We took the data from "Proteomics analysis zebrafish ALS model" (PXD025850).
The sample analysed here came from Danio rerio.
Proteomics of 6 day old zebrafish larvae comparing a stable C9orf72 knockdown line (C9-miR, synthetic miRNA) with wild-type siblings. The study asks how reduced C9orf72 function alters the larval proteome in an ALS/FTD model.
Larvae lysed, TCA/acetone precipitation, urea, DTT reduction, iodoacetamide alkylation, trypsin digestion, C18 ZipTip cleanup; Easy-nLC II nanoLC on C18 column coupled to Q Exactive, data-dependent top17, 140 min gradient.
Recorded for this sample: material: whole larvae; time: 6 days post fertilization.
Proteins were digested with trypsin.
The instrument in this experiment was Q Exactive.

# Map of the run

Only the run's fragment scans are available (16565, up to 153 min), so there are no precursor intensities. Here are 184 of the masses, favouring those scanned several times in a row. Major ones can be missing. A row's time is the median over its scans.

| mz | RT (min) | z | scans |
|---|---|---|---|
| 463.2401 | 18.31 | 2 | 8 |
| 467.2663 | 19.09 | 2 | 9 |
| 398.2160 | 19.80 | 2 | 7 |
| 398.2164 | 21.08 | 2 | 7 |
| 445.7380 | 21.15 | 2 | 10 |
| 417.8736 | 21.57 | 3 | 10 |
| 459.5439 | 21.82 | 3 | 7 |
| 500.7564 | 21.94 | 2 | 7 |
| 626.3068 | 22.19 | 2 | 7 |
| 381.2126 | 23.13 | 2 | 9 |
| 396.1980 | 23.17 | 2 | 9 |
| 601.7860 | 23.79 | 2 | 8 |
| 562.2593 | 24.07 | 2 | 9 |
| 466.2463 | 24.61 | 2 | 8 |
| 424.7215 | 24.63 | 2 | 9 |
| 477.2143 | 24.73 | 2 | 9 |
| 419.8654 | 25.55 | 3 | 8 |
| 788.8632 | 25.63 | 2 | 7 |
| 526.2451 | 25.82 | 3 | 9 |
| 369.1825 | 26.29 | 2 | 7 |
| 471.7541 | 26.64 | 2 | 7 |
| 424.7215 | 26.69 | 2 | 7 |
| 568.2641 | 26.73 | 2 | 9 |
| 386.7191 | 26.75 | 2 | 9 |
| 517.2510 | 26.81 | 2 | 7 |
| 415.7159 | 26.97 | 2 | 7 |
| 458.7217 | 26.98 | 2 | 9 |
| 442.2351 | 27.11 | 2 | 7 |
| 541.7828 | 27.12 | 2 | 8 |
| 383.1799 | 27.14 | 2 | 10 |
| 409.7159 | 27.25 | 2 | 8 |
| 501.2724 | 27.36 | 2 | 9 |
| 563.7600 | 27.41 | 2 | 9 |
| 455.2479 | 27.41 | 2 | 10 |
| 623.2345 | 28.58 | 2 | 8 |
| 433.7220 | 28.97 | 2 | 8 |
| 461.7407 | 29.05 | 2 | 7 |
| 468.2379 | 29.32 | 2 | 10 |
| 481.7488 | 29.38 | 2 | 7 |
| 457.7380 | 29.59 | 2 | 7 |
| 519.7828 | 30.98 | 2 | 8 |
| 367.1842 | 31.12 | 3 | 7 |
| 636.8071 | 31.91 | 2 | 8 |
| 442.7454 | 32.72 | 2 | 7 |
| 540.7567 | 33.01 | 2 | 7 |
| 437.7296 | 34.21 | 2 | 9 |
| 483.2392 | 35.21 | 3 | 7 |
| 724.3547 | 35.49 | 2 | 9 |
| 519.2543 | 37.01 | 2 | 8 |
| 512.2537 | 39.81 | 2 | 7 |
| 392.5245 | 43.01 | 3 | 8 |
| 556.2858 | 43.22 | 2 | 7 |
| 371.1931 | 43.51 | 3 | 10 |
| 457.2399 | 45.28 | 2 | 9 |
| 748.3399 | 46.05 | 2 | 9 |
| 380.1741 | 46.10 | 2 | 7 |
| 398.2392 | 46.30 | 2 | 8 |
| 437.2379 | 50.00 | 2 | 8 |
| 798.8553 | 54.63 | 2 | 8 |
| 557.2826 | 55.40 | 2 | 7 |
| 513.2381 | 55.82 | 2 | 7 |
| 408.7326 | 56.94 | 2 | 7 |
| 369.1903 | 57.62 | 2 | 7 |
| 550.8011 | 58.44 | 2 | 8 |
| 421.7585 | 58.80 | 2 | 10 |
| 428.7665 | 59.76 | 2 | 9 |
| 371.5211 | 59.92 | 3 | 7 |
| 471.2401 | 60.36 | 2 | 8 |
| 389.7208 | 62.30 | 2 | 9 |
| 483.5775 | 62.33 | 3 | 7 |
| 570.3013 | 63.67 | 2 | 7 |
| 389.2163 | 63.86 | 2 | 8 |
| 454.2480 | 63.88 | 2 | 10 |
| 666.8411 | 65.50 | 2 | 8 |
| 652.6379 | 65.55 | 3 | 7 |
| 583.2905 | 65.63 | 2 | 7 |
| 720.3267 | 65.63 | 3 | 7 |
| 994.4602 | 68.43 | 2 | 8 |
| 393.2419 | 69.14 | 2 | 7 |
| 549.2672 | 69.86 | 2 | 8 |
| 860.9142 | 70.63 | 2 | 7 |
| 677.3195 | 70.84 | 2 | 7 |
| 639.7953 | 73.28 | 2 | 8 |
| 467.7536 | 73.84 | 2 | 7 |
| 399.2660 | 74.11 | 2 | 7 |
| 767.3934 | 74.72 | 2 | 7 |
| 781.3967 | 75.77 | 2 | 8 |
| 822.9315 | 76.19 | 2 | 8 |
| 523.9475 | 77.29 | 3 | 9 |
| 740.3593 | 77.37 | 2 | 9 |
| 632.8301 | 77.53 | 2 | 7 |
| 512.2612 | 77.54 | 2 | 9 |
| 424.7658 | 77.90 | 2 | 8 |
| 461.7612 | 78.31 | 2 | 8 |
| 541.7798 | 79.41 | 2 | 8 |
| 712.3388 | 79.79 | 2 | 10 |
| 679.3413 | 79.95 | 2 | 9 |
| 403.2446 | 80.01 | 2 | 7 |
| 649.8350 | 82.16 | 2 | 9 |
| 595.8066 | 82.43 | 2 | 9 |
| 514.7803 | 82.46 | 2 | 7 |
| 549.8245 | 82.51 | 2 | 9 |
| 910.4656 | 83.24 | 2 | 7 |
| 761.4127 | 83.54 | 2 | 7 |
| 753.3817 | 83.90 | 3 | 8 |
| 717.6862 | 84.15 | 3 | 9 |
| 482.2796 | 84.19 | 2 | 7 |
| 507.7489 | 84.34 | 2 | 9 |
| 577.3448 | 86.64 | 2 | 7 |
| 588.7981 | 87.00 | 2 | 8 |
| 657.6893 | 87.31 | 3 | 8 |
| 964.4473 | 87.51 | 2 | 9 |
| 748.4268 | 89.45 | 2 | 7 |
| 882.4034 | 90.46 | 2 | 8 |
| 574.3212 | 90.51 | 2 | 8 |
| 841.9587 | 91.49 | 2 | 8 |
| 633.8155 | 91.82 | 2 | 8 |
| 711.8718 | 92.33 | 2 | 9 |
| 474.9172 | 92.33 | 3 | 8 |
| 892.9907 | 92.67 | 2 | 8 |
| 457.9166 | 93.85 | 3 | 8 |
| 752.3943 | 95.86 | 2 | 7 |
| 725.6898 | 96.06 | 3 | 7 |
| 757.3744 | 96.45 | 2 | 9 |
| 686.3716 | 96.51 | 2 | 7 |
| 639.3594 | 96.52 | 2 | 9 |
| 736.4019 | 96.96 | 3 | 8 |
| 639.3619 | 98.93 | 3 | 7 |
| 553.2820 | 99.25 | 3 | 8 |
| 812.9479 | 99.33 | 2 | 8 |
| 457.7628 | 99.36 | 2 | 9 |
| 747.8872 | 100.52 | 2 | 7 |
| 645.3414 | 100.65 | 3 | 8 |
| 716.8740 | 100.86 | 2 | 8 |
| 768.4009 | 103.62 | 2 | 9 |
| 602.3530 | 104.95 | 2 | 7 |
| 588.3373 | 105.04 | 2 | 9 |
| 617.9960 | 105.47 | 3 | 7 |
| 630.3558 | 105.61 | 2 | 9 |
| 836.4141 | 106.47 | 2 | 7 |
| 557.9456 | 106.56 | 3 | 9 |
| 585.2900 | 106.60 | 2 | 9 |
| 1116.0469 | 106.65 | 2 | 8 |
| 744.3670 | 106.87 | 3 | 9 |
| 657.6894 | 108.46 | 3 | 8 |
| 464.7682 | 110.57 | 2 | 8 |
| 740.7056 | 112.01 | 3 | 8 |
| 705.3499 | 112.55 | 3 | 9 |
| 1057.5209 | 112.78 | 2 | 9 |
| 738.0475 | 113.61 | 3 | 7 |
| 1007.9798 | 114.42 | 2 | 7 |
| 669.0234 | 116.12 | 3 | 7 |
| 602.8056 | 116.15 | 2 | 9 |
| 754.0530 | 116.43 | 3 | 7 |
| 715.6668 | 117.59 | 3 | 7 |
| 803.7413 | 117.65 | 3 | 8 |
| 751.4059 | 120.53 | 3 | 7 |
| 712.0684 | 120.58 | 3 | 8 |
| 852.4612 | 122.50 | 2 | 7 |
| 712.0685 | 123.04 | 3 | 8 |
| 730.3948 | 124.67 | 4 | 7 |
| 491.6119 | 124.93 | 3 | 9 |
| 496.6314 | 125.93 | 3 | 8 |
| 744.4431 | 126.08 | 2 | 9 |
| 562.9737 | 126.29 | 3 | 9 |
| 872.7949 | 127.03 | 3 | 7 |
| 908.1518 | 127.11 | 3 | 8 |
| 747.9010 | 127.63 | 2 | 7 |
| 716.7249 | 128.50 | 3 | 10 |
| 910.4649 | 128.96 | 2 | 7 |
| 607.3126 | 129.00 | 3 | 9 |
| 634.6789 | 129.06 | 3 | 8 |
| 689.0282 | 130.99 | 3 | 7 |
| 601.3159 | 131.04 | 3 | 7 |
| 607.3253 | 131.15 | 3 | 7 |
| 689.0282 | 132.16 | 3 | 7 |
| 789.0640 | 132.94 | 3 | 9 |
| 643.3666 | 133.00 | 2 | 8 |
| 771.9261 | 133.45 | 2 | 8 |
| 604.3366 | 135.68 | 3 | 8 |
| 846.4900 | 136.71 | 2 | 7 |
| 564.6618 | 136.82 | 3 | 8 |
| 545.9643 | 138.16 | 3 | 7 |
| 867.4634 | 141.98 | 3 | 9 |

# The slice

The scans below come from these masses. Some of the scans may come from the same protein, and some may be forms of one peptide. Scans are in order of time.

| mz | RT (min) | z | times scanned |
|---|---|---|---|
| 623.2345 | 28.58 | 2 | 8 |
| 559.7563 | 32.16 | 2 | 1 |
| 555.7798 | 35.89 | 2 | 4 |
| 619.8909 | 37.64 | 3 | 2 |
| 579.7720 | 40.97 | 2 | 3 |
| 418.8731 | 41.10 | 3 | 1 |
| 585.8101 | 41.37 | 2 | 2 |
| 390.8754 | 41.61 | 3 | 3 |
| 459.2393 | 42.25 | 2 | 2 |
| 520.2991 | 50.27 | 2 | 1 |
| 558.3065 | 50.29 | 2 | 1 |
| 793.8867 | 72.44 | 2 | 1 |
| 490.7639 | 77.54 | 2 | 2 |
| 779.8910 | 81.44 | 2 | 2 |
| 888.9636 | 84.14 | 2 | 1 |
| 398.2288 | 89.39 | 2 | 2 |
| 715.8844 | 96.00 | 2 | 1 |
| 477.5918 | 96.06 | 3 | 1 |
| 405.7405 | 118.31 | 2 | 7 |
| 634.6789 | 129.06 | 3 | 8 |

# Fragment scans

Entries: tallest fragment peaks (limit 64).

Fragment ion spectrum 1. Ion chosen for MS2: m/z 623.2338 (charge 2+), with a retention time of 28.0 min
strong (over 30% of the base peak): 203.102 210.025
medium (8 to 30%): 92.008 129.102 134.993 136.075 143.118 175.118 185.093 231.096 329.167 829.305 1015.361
Ions assigned: y1 +R = 175.118, y6 = 829.305, y8 +DA = 1015.361, b2 +TE = 231.096, a2 = 203.102, immonium Y = 136.075
Leading candidate: TEDAC(+57.02)YNC(+57.02)GR
Probability: 90%

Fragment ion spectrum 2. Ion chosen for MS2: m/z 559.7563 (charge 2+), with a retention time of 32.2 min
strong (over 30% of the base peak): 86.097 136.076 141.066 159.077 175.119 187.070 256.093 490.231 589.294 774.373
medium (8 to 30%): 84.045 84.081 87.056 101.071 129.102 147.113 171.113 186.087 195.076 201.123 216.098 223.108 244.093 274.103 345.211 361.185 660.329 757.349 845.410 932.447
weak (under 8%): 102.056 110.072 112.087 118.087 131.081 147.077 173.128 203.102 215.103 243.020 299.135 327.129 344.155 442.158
Ions assigned: y1 +R = 175.119, y3 +GE = 361.185, y4 +E = 490.231, y5 +V = 589.294, y6 +A = 660.329, y7 +N = 774.373, y8 +A = 845.410, y9 +S = 932.447, b2 +AD = 187.070, b3 +S = 274.103, y3-NH3 = 344.155, y7-NH3 = 757.349, b3-H2O = 256.093, b4-H2O = 327.129, b5-NH3 = 442.158, a2 = 159.077, int AV = 171.113, int AN = 186.087, immonium E-H2O = 84.045, immonium N = 87.056, immonium E = 102.056, immonium R-NH3 = 112.087
Leading candidate: ADSANAVEGER
Probability: 99%

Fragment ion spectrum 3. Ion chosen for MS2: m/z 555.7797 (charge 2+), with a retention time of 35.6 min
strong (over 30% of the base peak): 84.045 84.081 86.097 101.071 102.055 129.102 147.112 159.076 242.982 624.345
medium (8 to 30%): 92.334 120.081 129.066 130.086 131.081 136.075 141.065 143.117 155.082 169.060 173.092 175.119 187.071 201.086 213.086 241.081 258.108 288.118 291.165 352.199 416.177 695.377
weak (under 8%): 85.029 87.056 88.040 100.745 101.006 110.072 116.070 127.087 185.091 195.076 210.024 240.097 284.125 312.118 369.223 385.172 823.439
Ions assigned: y1 +R = 175.119, y3 +PP = 369.223, y6 +PAS = 624.345, y7 +A = 695.377, y8 +Q = 823.439, b2 +TG = 159.076, b3 +E = 288.118, b4 +Q = 416.177, y3-NH3 = 352.199, b2-H2O = 141.065, a2 = 131.081, immonium E-H2O = 84.045, immonium Q = 101.071, immonium E = 102.055
Leading candidate: TGEQAPASPPR
Probability: 99%

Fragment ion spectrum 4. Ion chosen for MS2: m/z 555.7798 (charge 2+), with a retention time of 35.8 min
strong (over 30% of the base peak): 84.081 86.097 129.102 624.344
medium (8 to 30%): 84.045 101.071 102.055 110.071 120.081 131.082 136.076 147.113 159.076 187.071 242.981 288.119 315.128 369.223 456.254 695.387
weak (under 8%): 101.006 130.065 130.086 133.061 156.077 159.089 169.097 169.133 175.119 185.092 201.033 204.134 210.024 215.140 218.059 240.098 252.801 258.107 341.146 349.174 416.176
Same precursor as scan 3 and at about the same time. The peaks in common include that scan's b2, b3, b4, y1, y3, y6 and y7.
Ions assigned: y1 +R = 175.119, y3 +PP = 369.223, y4 +S = 456.254, y6 +PA = 624.344, y7 +A = 695.387, b2 +TG = 159.076, b3 +E = 288.119, b4 +Q = 416.176, a2 = 131.082, int GEQ = 315.128, immonium E-H2O = 84.045, immonium Q = 101.071, immonium E = 102.055
Leading candidate: TGEQAPASPPR
Probability: 99%

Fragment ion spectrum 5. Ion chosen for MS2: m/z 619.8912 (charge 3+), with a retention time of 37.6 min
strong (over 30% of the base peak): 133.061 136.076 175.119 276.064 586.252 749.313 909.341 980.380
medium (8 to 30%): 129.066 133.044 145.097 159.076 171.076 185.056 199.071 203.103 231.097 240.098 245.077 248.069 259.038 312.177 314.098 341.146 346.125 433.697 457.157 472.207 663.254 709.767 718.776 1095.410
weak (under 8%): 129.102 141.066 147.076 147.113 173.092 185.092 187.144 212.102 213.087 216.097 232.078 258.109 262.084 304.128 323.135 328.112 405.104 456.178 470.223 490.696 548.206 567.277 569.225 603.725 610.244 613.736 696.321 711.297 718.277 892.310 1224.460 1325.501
Ions assigned: y1 +R = 175.119, y2 +H = 312.177, y3 +C(+57.02) = 472.207, y4 +N = 586.252, y5 +Y = 749.313, y6 +C(+57.02) = 909.341, y7 +A = 980.380, y7²⁺ = 490.696, y8 +D = 1095.410, y8²⁺ = 548.206, y9 +E = 1224.460, y10 +T = 1325.501, y10²⁺ = 663.254, b2 +DC(+57.02) = 276.064, b3 +E = 405.104, y4-NH3 = 569.225, y6-NH3 = 892.310, y9-H2O²⁺ = 603.725, y11-H2O²⁺ = 718.277, y11-NH3²⁺ = 718.776, a2 = 248.069, int TE-CO = 203.103, int TE-H2O = 213.087, int TE = 231.097, int EQ-H2O = 240.098, int ED = 245.077, int EQ = 258.109, int TED-H2O = 328.112, int TED = 346.125, immonium C(cam) = 133.044, immonium Y = 136.076
Leading candidate: DC(+57.02)EQTEDAC(+57.02)YNC(+57.02)HR
Probability: 99%

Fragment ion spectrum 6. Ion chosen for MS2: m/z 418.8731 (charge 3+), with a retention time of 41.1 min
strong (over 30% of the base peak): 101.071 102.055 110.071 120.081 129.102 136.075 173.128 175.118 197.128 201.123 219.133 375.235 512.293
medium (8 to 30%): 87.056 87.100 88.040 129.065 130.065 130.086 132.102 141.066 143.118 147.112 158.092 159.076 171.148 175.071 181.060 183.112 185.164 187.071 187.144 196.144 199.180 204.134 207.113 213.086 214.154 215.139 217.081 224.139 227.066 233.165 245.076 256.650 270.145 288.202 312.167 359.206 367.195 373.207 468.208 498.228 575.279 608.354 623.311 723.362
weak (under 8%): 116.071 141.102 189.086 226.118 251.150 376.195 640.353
Ions assigned: y1 +R = 175.118, y2 +L = 288.202, y3 +S = 375.235, y4 +H = 512.293, y4²⁺ = 256.650, y5 +Q = 640.353, y1-NH3 = 158.092, y5-NH3²⁺ = 312.167, y6-H2O²⁺ = 376.195, y8-H2O²⁺ = 498.228, b2-H2O = 224.139, b4-H2O = 468.208, a1 = 101.071, a2 = 214.154, immonium D = 88.040, immonium E = 102.055, immonium H = 110.071
Leading candidate: QLEDEQHSLR
Probability: 99%

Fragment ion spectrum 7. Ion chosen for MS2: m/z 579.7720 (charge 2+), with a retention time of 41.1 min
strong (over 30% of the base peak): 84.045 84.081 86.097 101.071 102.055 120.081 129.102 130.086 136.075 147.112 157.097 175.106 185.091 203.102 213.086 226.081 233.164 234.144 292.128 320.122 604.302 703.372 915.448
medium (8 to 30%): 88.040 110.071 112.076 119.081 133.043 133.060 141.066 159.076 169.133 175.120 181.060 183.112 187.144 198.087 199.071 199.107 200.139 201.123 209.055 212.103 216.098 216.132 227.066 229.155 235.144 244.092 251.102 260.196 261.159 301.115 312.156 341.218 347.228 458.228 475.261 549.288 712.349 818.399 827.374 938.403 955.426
Ions assigned: y1 +R = 175.120, y4 +SNV = 475.261, y5 +E = 604.302, y6 +V = 703.372, y7 +D = 818.399, y8 +P = 915.448, y8²⁺ = 458.228, b2 +EN = 244.092, b2-H2O = 226.081, b2-NH3 = 227.066, a1 = 102.055, a2 = 216.098, immonium E-H2O = 84.045, immonium D = 88.040
Leading candidate: ENPDVESNVR
Probability: 99%

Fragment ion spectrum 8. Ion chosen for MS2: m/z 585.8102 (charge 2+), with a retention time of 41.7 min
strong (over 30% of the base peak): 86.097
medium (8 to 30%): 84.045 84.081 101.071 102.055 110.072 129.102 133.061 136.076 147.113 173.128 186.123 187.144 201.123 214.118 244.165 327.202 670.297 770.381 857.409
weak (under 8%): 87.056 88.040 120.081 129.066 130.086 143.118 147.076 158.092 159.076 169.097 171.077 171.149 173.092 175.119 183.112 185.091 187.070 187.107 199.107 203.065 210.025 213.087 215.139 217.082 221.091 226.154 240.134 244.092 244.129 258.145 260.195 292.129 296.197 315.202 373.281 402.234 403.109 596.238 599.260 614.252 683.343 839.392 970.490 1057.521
Ions assigned: y1 +K = 147.113, y2 +P = 244.165, y3 +A = 315.202, y4 +S = 402.234, y7 +SGH = 683.343, y8 +S = 770.381, y9 +S = 857.409, y10 +I = 970.490, y11 +S = 1057.521, b2 +IS = 201.123, y1-H2O = 129.102, y1-NH3 = 130.086, y2-H2O = 226.154, y9-H2O = 839.392, b2-H2O = 183.112, b3-H2O = 296.197, a2 = 173.128, int SA = 159.076, int AP = 169.097, immonium K-NH3 = 84.081, immonium L/I = 86.097, immonium H = 110.072
Leading candidate: ISISSSGHSAPK
Probability: 99%

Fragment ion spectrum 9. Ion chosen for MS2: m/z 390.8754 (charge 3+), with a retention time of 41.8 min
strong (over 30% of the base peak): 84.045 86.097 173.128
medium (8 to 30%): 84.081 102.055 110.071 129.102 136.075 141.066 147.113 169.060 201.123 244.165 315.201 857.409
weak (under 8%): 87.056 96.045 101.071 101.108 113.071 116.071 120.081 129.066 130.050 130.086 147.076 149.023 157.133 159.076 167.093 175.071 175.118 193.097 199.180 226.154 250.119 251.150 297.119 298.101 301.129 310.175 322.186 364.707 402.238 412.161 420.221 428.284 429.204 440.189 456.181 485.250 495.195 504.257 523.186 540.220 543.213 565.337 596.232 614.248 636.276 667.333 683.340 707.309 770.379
Same neutral mass as scan 8, in a different charge state and at about the same time. The peaks in common include that scan's b2, y1, y2, y3, y4, y7, y8 and y9.
Ions assigned: y1 +K = 147.113, y2 +P = 244.165, y3 +A = 315.201, y4 +S = 402.238, y7 +SGH = 683.340, y8 +S = 770.379, y9 +S = 857.409, y9²⁺ = 429.204, b2 +IS = 201.123, y1-H2O = 129.102, y1-NH3 = 130.086, y2-H2O = 226.154, a2 = 173.128, int SA-H2O = 141.066, int SS-CO = 147.076, int SA = 159.076, int SS = 175.071, immonium K-NH3 = 84.081, immonium L/I = 86.097, immonium K = 101.108, immonium H = 110.071
Leading candidate: ISISSSGHSAPK
Probability: 99%

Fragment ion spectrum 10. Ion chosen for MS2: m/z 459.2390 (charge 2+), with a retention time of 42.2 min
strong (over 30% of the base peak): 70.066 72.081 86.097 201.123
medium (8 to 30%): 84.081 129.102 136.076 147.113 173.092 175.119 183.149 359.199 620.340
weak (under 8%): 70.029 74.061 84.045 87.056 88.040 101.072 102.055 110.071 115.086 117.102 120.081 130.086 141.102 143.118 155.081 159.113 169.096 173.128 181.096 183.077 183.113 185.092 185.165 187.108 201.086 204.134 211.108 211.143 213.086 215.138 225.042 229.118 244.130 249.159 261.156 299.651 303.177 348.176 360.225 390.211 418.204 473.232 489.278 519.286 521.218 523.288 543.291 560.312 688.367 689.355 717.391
Ions assigned: y1 +R = 175.119, y2 +Q = 303.177, y3 +S = 390.211, y4 +V = 489.278, y5 +A = 560.312, y6 +E = 689.355, b2 +DL = 229.118, y5-NH3 = 543.291, b2-H2O = 211.108, a1 = 88.040, a2 = 201.123, immonium V = 72.081, immonium E-H2O = 84.045, immonium L/I = 86.097, immonium Q = 101.072, immonium E = 102.055
Leading candidate: DLEAVSQR
Probability: 90%
Probably mixed in: EAPPYGGVK, 2+, precursor 459.24. Ions: y1 = 147.113, b2 = 201.086, y4 = 360.225, y5 = 523.288, y6 = 620.340, y7 = 717.391

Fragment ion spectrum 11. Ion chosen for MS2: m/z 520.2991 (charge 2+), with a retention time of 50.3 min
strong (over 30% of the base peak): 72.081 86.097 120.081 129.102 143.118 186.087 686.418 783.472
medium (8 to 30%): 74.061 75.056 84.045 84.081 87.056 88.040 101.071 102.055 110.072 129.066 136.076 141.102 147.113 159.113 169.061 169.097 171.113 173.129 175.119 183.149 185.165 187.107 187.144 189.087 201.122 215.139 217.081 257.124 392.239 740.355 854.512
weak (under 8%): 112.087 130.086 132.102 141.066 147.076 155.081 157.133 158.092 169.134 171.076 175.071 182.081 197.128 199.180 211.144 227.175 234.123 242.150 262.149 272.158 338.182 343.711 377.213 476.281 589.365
Ions assigned: y1 +R = 175.119, y3 +TT = 377.213, y4 +V = 476.281, y5 +L = 589.365, y6 +P = 686.418, y6²⁺ = 343.711, y7 +P = 783.472, y7²⁺ = 392.239, y8 +A = 854.512, b2 +GQ = 186.087, b3 +A = 257.124, b2-NH3 = 169.061, a2 = 158.092, immonium V = 72.081, immonium T = 74.061, immonium Q-NH3 = 84.045, immonium L/I = 86.097, immonium Q = 101.071, immonium R-NH3 = 112.087
Leading candidate: GQAPPLVTTR
Probability: 99%

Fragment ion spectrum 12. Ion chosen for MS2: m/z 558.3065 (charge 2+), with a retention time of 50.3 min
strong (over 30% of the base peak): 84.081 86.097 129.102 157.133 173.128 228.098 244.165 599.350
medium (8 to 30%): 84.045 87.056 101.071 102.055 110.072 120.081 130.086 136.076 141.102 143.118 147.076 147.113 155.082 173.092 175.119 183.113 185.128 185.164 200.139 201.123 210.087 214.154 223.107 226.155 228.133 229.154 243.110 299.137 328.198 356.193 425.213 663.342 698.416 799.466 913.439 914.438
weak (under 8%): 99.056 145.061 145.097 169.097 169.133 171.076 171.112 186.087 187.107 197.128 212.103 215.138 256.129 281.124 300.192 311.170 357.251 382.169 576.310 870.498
Ions assigned: y1 +K = 147.113, y2 +P = 244.165, y3 +L = 357.251, y7 = 599.350, y8 +V = 698.416, y9 +T = 799.466, y10 +A = 870.498, b2 +GS = 145.061, y1-H2O = 129.102, y1-NH3 = 130.086, y2-H2O = 226.155, b3-H2O = 228.098, b4-H2O = 299.137, int GGA = 186.087, int GGGA = 243.110, immonium K-NH3 = 84.081, immonium L/I = 86.097
Leading candidate: GSTATVGGGALPK
Probability: 99%

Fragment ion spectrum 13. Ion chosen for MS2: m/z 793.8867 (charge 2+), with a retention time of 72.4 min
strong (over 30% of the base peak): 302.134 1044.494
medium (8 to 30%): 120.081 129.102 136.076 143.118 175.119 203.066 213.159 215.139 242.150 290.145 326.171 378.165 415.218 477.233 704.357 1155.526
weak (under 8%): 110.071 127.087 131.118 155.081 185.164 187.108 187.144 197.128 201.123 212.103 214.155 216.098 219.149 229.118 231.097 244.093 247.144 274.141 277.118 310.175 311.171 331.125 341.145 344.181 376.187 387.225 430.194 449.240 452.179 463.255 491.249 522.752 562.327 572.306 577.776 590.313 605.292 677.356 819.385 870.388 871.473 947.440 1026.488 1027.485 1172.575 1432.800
Ions assigned: y1 +R = 175.119, y2 +D = 290.145, y5 +SLD = 605.292, y6 +V = 704.357, y7 +D = 819.385, y9 +GA = 947.440, y10 +P = 1044.494, y10²⁺ = 522.752, b2 +SD = 203.066, b3 +V = 302.134, b4 +L = 415.218, y10-H2O = 1026.488, y11-NH3 = 1155.526, y11-H2O²⁺ = 577.776, a3 = 274.141, a4 = 387.225, int PG-CO = 127.087, int PG = 155.081, int VL-CO = 185.164, int VS = 187.108, int SL = 201.123, int VL = 213.159, int LQ-CO = 214.155, int LD = 229.118, int LQ = 242.150, int GAD = 244.093, int PGAD = 341.145, y10-H2O isotope = 1027.485
Leading candidate: SDVLQPGADVSLDDR
Probability: 99%

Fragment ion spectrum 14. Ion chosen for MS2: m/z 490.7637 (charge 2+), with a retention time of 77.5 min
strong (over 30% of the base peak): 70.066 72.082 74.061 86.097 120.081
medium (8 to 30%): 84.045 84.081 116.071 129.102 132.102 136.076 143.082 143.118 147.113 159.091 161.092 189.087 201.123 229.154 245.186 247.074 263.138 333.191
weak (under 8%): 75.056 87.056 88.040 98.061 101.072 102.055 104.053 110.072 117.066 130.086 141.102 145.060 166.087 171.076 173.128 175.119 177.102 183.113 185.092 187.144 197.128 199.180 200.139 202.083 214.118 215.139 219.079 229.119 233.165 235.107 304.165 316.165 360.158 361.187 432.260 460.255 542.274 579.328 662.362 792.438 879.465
Ions assigned: y1 +K = 147.113, y2 +W = 333.191, y3 +V = 432.260, y4 +F = 579.328, y7 +GGV = 792.438, y8 +S = 879.465, b2 +TS = 189.087, y1-H2O = 129.102, y1-NH3 = 130.086, y2-NH3 = 316.165, b2-H2O = 171.076, a1 = 74.061, a2 = 161.092, int SGG = 202.083, int GGV = 214.118, int GVF = 304.165, int GGVF = 361.187, immonium V = 72.082, immonium K-NH3 = 84.081, immonium F = 120.081, immonium W = 159.091
Leading candidate: TSGGVFVWK
Probability: 99%

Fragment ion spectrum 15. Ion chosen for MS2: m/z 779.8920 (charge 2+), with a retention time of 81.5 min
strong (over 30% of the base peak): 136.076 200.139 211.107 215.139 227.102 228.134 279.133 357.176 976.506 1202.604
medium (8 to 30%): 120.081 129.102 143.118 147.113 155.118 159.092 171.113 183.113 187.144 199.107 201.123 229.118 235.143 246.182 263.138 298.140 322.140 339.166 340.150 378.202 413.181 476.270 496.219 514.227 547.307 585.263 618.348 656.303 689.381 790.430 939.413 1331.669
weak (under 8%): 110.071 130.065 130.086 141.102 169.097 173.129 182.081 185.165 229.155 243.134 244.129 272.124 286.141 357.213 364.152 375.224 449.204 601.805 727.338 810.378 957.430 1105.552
Ions assigned: y1 +K = 147.113, y2 +V = 246.182, y3 +E = 375.224, y4 +T = 476.270, y5 +A = 547.307, y6 +A = 618.348, y7 +A = 689.381, y8 +T = 790.430, y9 +W = 976.506, y10 +E = 1105.552, y11 +P = 1202.604, y11²⁺ = 601.805, b2 +NL = 228.134, b3 +E = 357.176, y1-H2O = 129.102, y1-NH3 = 130.086, y2-NH3 = 229.155, y3-H2O = 357.213, b2-NH3 = 211.107, b3-H2O = 339.166, b3-NH3 = 340.150, a2 = 200.139, int EP-CO = 199.107, int EV-CO = 201.123, int LE-CO = 215.139, int EP = 227.102, int EV = 229.118, int LE = 243.134, int TAA = 244.129, int PEW = 413.181, int PEWT = 514.227, int PEWTA = 585.263, int PEWTAA = 656.303, immonium W = 159.092
Leading candidate: NLEPEWTAAATEVK
Probability: 99%

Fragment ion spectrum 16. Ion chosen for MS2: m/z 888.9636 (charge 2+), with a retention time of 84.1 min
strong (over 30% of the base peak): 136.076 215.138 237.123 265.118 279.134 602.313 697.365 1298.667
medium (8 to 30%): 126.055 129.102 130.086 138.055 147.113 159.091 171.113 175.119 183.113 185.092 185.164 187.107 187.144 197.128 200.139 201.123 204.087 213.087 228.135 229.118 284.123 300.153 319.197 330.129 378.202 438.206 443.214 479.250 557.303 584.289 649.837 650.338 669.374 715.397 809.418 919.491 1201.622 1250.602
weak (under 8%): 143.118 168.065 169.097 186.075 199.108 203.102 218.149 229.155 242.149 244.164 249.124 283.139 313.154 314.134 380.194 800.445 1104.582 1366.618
Ions assigned: y1 +K = 147.113, y2 +A = 218.149, y3 +T = 319.197, y6 +PGE = 602.313, y7 +L = 715.397, y9 +GF = 919.491, y12 +PGQ = 1201.622, y13 +P = 1298.667, y13²⁺ = 649.837, b2 +TY = 265.118, b3 +I = 378.202, b4 +T = 479.250, y1-H2O = 129.102, y1-NH3 = 130.086, y2-H2O = 200.139, y2-NH3 = 201.123, a2 = 237.123, int TP-CO = 171.113, int IT-CO = 187.144, int IT-H2O = 197.128, int TP = 199.108, int IT = 215.138, int PGQ = 283.139, int PGE = 284.123, int PPGQ = 380.194, immonium Y = 136.076, y13²⁺ isotope = 650.338
Leading candidate: TYITPPGQGFLPGETAK
Probability: 99%

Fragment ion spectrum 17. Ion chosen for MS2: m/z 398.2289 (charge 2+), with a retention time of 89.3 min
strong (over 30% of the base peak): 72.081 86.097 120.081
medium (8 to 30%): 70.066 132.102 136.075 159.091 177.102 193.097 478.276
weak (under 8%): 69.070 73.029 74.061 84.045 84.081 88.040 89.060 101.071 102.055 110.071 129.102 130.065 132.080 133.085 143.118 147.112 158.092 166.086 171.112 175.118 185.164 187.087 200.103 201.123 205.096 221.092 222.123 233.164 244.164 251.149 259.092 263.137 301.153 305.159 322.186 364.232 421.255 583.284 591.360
Ions assigned: y1 +R = 175.118, y2 +F = 322.186, y3 +V = 421.255, y4 +G = 478.276, y5 +L = 591.360, b2 +GF = 205.096, y1-NH3 = 158.092, y2-NH3 = 305.159, b2-H2O = 187.087, a2 = 177.102, int LG-CO = 143.118, int LG = 171.112, immonium V = 72.081, immonium L/I = 86.097, immonium F = 120.081
Leading candidate: GFLGVFR
Probability: 99%

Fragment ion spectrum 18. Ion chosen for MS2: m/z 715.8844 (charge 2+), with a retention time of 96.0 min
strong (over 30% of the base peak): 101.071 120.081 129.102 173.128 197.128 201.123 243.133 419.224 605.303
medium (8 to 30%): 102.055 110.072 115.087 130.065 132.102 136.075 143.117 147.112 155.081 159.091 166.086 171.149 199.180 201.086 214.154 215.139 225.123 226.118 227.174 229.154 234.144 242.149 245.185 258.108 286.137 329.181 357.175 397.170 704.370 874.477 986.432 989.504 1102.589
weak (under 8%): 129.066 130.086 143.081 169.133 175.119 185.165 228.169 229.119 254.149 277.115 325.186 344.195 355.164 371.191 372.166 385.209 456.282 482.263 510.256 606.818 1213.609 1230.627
Ions assigned: y1 +K = 147.112, y2 +S = 234.144, y4 +GQ = 419.224, y5 +W = 605.303, y6 +V = 704.370, y8 +GL = 874.477, y9 +D = 989.504, y10 +L = 1102.589, b2 +SI = 201.123, b3 +Q = 329.181, y1-H2O = 129.102, y1-NH3 = 130.086, y3-H2O = 344.195, y11-NH3 = 1213.609, y11-H2O²⁺ = 606.818, a2 = 173.128, int LDG = 286.137, int QLD = 357.175, int WGQ = 372.166, int DGLV = 385.209, immonium Q = 101.071, immonium W = 159.091
Leading candidate: SIQLDGLVWGQSK
Probability: 99%

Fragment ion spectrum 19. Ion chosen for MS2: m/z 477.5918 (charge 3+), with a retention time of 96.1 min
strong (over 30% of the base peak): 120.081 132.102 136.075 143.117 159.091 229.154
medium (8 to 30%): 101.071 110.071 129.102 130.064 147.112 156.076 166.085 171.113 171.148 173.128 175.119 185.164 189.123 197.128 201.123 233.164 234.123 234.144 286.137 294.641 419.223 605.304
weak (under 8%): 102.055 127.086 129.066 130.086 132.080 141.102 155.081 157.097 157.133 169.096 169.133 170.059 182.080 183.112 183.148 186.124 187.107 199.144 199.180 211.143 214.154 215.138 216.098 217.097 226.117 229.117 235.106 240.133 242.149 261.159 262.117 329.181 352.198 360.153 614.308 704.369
Same neutral mass as scan 18, in a different charge state and at about the same time. Shared peaks include scan 18's b2, b3, y1, y2, y4, y5 and y6.
Ions assigned: y1 +K = 147.112, y2 +S = 234.144, y4 +GQ = 419.223, y5 +W = 605.304, y6 +V = 704.369, b2 +SI = 201.123, b3 +Q = 329.181, b6 +LDG = 614.308, y1-H2O = 129.102, y1-NH3 = 130.086, y5-NH3²⁺ = 294.641, b2-H2O = 183.112, a2 = 173.128, int LDG = 286.137, immonium Q = 101.071, immonium W = 159.091
Leading candidate: SIQLDGLVWGQSK
Probability: 99%

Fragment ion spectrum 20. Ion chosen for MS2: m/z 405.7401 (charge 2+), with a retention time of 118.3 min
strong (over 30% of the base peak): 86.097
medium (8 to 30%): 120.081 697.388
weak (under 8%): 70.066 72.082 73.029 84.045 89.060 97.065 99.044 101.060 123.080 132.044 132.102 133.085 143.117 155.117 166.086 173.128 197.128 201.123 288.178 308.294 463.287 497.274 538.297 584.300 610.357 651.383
Ions assigned: y4 = 463.287, y5 +F = 610.357, y6 +S = 697.388, b2 +IS = 201.123, a2 = 173.128, immonium L/I = 86.097, immonium F = 120.081
Leading candidate: ISFTSKK
Probability: 35%
Not ruled out: something unlisted (confidence 65%)

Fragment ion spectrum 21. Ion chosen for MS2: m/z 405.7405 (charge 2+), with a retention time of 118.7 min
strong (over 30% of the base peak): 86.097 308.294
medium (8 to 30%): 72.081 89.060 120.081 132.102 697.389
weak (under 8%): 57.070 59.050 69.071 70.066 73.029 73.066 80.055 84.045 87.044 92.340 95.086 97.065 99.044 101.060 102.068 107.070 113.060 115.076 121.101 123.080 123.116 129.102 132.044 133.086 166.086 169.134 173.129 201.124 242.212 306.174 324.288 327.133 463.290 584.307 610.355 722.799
Ions assigned: y4 = 463.290, y5 +F = 610.355, y6 +S = 697.389, b2 +IS = 201.124, y1-H2O = 129.102, a2 = 173.129, immonium L/I = 86.097, immonium F = 120.081
Leading candidate: ISFTSKK
Probability: 35%
Not ruled out: something unlisted (confidence 65%)

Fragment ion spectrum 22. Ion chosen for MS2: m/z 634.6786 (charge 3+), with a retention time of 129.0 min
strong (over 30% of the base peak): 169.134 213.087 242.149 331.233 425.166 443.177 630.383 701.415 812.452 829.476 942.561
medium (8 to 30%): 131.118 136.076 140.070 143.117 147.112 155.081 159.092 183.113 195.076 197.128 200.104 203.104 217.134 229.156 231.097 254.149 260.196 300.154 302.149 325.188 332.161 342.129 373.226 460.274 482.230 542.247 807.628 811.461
Ions assigned: y1 +K = 147.112, y2 +L = 260.196, y3 +A = 331.233, y4 +E = 460.274, y6 +GL = 630.383, y7 +A = 701.415, y8 +Q = 829.476, y9 +I = 942.561, b2 +ET = 231.097, y8-H2O = 811.461, y8-NH3 = 812.452, b2-H2O = 213.087, b3-H2O = 342.129, b4-H2O = 443.177, b5-H2O = 542.247, a2 = 203.104, int GP = 155.081, int PV-CO = 169.134, int PV = 197.128, int QA = 200.104, int IQ = 242.149, int GPV = 254.149, int GLE = 300.154, int FGP = 302.149
Leading candidate: ETETVFGPVIQAGLEALK
Probability: 99%

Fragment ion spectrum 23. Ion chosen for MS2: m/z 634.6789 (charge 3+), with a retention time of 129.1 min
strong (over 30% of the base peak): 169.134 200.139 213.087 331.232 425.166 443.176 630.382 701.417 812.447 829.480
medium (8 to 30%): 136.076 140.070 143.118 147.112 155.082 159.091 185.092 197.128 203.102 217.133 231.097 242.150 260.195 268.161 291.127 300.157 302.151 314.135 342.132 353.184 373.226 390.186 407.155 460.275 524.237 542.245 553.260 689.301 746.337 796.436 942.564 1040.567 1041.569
Same precursor as scan 22 and at about the same time. Shared peaks include scan 22's y1, y2, y3, y4, y6, y7, y8 and y9.
Ions assigned: y1 +K = 147.112, y2 +L = 260.195, y3 +A = 331.232, y4 +E = 460.275, y6 +GL = 630.382, y7 +A = 701.417, y8 +Q = 829.480, y9 +I = 942.564, b2 +ET = 231.097, y8-NH3 = 812.447, b2-H2O = 213.087, b3-H2O = 342.132, b4-H2O = 443.176, b5-H2O = 542.245, b7-H2O = 746.337, a2 = 203.102, int GP = 155.082, int PV-CO = 169.134, int PV = 197.128, int IQ = 242.150, int GLE = 300.157, int FGP = 302.151
Leading candidate: ETETVFGPVIQAGLEALK
Probability: 99%

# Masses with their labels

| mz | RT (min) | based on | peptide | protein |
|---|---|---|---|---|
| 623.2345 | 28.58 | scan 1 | TEDAC(+57.02)YNC(+57.02)GR | a variant or close relative of cnbpa |
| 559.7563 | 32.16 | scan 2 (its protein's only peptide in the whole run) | ADSANAVEGER | chl1b (rests on one peptide) |
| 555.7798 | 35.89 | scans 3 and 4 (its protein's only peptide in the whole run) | TGEQAPASPPR | ptprsa (rests on one peptide) |
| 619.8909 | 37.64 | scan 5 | DC(+57.02)EQTEDAC(+57.02)YNC(+57.02)HR | cnbpa |
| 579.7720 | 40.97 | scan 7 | ENPDVESNVR | sec24c |
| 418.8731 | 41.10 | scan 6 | QLEDEQHSLR | myh9b |
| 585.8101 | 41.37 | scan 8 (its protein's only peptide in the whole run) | ISISSSGHSAPK | fap (rests on one peptide) |
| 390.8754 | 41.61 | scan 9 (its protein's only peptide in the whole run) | ISISSSGHSAPK | fap (rests on one peptide) |
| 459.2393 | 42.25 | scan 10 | DLEAVSQR | myh9b |
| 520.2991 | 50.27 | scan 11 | GQAPPLVTTR | sec24c |
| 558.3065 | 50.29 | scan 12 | GSTATVGGGALPK | pdia6 |
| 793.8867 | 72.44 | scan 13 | SDVLQPGADVSLDDR | sec24c |
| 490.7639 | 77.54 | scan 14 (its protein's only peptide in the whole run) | TSGGVFVWK | scinlb (rests on one peptide) |
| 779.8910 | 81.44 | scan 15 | NLEPEWTAAATEVK | pdia6 |
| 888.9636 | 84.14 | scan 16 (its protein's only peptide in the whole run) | TYITPPGQGFLPGETAK | osgep (rests on one peptide) |
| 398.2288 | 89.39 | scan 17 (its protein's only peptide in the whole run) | GFLGVFR | nif3l1 (rests on one peptide) |
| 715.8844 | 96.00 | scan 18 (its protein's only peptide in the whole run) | SIQLDGLVWGQSK | eef1b2 (rests on one peptide) |
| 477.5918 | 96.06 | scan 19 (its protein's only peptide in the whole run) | SIQLDGLVWGQSK | eef1b2 (rests on one peptide) |
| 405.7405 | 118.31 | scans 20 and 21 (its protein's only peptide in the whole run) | ISFTSKK (only a guess) | Poly [ADP-ribose] polymerase (A0A8M9QCF0), if the peptide is right (rests on one peptide) |
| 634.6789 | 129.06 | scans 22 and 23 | ETETVFGPVIQAGLEALK | sec24c |

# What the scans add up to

- Scans 1 and 5: 2 peptides of CCHC-type zinc finger, nucleic acid binding protein a isoform X1 (cnbpa, F1Q6Z5) or of its close relatives.
- Scans 6 and 10: 2 peptides of Myosin-9 isoform X1 (myh9b, A0AC58J082). These scans cover residues 1336-1345 and 1396-1403 of its 1960 residues.
- Scans 7, 11, 13, 22 and 23: 4 peptides of SEC24 homolog C, COPII coat complex component (sec24c, A0A0R4IAZ9). These scans cover residues 557-566, 743-752, 820-837 and 1120-1134 of its 1300 residues.
- Scans 12 and 15: 2 peptides of Protein disulfide-isomerase A6 (pdia6, Q803F3). These scans cover residues 195-208 and 393-405 of its 440 residues.